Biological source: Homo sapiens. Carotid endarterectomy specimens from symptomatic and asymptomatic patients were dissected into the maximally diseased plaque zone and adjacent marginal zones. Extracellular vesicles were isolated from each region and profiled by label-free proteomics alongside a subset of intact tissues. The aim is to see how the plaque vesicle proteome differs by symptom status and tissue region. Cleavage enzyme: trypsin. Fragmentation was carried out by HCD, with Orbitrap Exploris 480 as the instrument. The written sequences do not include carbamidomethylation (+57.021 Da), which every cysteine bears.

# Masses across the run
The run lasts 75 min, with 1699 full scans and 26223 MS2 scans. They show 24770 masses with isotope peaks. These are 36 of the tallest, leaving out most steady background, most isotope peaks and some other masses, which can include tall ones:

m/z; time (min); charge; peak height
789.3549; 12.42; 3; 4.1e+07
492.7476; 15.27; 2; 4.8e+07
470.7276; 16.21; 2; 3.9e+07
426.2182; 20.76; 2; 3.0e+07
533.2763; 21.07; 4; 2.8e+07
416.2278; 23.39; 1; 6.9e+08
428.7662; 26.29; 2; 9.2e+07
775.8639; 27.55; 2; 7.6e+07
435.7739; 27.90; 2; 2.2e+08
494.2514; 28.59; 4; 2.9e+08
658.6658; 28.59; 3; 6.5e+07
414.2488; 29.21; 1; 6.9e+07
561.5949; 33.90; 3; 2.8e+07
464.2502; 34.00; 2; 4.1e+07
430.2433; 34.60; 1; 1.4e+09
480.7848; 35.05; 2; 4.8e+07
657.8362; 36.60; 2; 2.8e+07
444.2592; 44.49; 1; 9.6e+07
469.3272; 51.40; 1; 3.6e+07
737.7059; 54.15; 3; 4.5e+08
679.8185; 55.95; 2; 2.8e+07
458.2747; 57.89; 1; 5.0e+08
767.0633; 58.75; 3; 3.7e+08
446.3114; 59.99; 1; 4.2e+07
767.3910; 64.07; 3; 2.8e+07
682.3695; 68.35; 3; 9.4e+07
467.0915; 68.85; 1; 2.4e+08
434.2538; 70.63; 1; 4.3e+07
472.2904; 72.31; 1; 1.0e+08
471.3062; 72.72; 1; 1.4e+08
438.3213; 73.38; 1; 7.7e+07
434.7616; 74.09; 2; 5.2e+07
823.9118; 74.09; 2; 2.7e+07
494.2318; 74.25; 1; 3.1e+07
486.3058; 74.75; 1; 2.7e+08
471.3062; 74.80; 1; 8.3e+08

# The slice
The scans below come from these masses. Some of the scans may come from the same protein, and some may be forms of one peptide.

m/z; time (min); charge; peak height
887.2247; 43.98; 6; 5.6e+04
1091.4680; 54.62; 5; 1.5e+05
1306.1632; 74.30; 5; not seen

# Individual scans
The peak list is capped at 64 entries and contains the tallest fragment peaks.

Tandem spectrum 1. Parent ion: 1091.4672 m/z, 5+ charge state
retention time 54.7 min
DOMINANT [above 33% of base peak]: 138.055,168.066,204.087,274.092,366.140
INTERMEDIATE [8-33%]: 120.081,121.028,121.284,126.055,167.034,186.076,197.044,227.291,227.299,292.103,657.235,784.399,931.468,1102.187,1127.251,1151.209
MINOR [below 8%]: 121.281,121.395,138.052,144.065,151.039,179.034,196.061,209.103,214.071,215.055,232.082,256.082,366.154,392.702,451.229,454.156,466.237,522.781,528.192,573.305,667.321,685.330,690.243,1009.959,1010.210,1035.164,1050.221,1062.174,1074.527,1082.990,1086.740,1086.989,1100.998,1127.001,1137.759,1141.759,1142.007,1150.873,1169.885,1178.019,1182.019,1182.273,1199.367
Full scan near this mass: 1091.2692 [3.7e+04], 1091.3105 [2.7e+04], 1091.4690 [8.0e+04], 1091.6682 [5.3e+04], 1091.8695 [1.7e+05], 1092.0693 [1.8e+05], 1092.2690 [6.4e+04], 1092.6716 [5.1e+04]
Suggested sequence: HAELSFVFLTDGVTGN(+2350.83)DSLHESAHSM(+15.99)RK picked at isotope +1 (confidence 90%)
Protein: Collagen alpha-2(VI) chain (COL6A2, P12110)
Identified fragments: 120.081 -> F immonium; 138.055 -> HexNAc fragment; 144.065 -> HexNAc fragment; 168.066 -> HexNAc-2H2O; 186.076 -> HexNAc-H2O; 204.087 -> HexNAc; 209.103 -> b2; 274.092 -> NeuAc-H2O; 292.103 -> NeuAc; 366.140 -> HexHexNAc; 392.702 -> b7(2+); 451.229 -> b4; 466.237 -> b8(2+); 522.781 -> b9(2+); 528.192 -> Hex2HexNAc; 573.305 -> b10(2+); 657.235 -> HexHexNAcNeuAc; 667.321 -> b6-H2O; 685.330 -> b6; 784.399 -> b7; 931.468 -> b8; 1102.187 -> Y1(3+); 1150.873 -> Y1+Fuc(3+); 1151.209 -> Y1+Fuc(3+) 13C; 1169.885 -> Y2(3+)

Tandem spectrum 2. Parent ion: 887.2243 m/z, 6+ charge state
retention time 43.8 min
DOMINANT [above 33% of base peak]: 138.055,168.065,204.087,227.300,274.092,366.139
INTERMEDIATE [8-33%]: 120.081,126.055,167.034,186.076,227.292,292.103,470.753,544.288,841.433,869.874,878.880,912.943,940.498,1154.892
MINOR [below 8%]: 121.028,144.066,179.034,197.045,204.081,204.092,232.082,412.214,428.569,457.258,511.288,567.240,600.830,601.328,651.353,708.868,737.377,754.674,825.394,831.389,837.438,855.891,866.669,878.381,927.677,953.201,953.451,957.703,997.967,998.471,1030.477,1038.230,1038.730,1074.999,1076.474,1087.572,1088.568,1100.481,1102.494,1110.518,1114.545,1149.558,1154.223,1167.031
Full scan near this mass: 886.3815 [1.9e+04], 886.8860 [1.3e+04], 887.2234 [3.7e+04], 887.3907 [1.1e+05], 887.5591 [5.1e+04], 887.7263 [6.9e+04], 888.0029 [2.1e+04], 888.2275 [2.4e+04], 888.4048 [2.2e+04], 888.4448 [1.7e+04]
Suggested sequence: RHAELSFVFLTDGVTGNDSLHESAHSM(+15.99)RK carrying about 2061 Da of N-glycan of unsettled composition (confidence 90%)
Protein: Collagen alpha-2(VI) chain (COL6A2, P12110)
Identified fragments: 120.081 -> F immonium; 138.055 -> HexNAc fragment; 144.066 -> HexNAc fragment; 168.065 -> HexNAc-2H2O; 186.076 -> HexNAc-H2O; 204.087 -> HexNAc; 366.139 -> HexHexNAc; 412.214 -> b7-H2O(2+); 470.753 -> b8(2+); 544.288 -> b9(2+); 600.830 -> b10(2+); 601.328 -> b10(2+) 13C; 651.353 -> b11(2+); 708.868 -> b12(2+); 737.377 -> b13(2+); 837.438 -> b15(2+); 841.433 -> b7; 940.498 -> b8; 953.201 -> Y2+Fuc(4+); 953.451 -> Y2+Fuc(4+) 13C; 1038.230 -> Y5(4+); 1087.572 -> b9; 1088.568 -> b9 13C; 1154.223 -> Y1(3+)

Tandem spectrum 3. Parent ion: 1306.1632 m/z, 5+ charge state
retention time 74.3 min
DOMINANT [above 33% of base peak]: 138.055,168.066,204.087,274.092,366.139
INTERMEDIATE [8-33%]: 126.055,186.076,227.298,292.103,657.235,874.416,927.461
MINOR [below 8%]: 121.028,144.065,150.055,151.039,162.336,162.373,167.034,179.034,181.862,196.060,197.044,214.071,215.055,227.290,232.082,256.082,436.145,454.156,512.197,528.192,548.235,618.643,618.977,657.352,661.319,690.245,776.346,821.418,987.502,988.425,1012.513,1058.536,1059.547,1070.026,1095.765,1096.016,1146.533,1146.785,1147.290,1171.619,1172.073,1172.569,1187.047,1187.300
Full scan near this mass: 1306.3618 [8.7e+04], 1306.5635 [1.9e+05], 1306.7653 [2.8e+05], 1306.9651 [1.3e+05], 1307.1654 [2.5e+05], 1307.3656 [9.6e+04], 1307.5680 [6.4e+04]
Suggested sequence: no peptide assigned

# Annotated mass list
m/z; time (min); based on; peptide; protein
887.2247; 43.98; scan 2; RHAELSFVFLTDGVTGNDSLHESAHSM(+15.99)RK with an N-glycan of about 2061 Da, composition not settled; COL6A2
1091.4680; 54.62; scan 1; HAELSFVFLTDGVTGN(+2350.83)DSLHESAHSM(+15.99)RK picked at isotope +1; COL6A2
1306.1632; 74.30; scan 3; not assigned; -

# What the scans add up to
- Scans 1 and 2: 2 peptides of Collagen alpha-2(VI) chain (COL6A2, P12110). These scans cover residues 938-966 of its 1019 residues.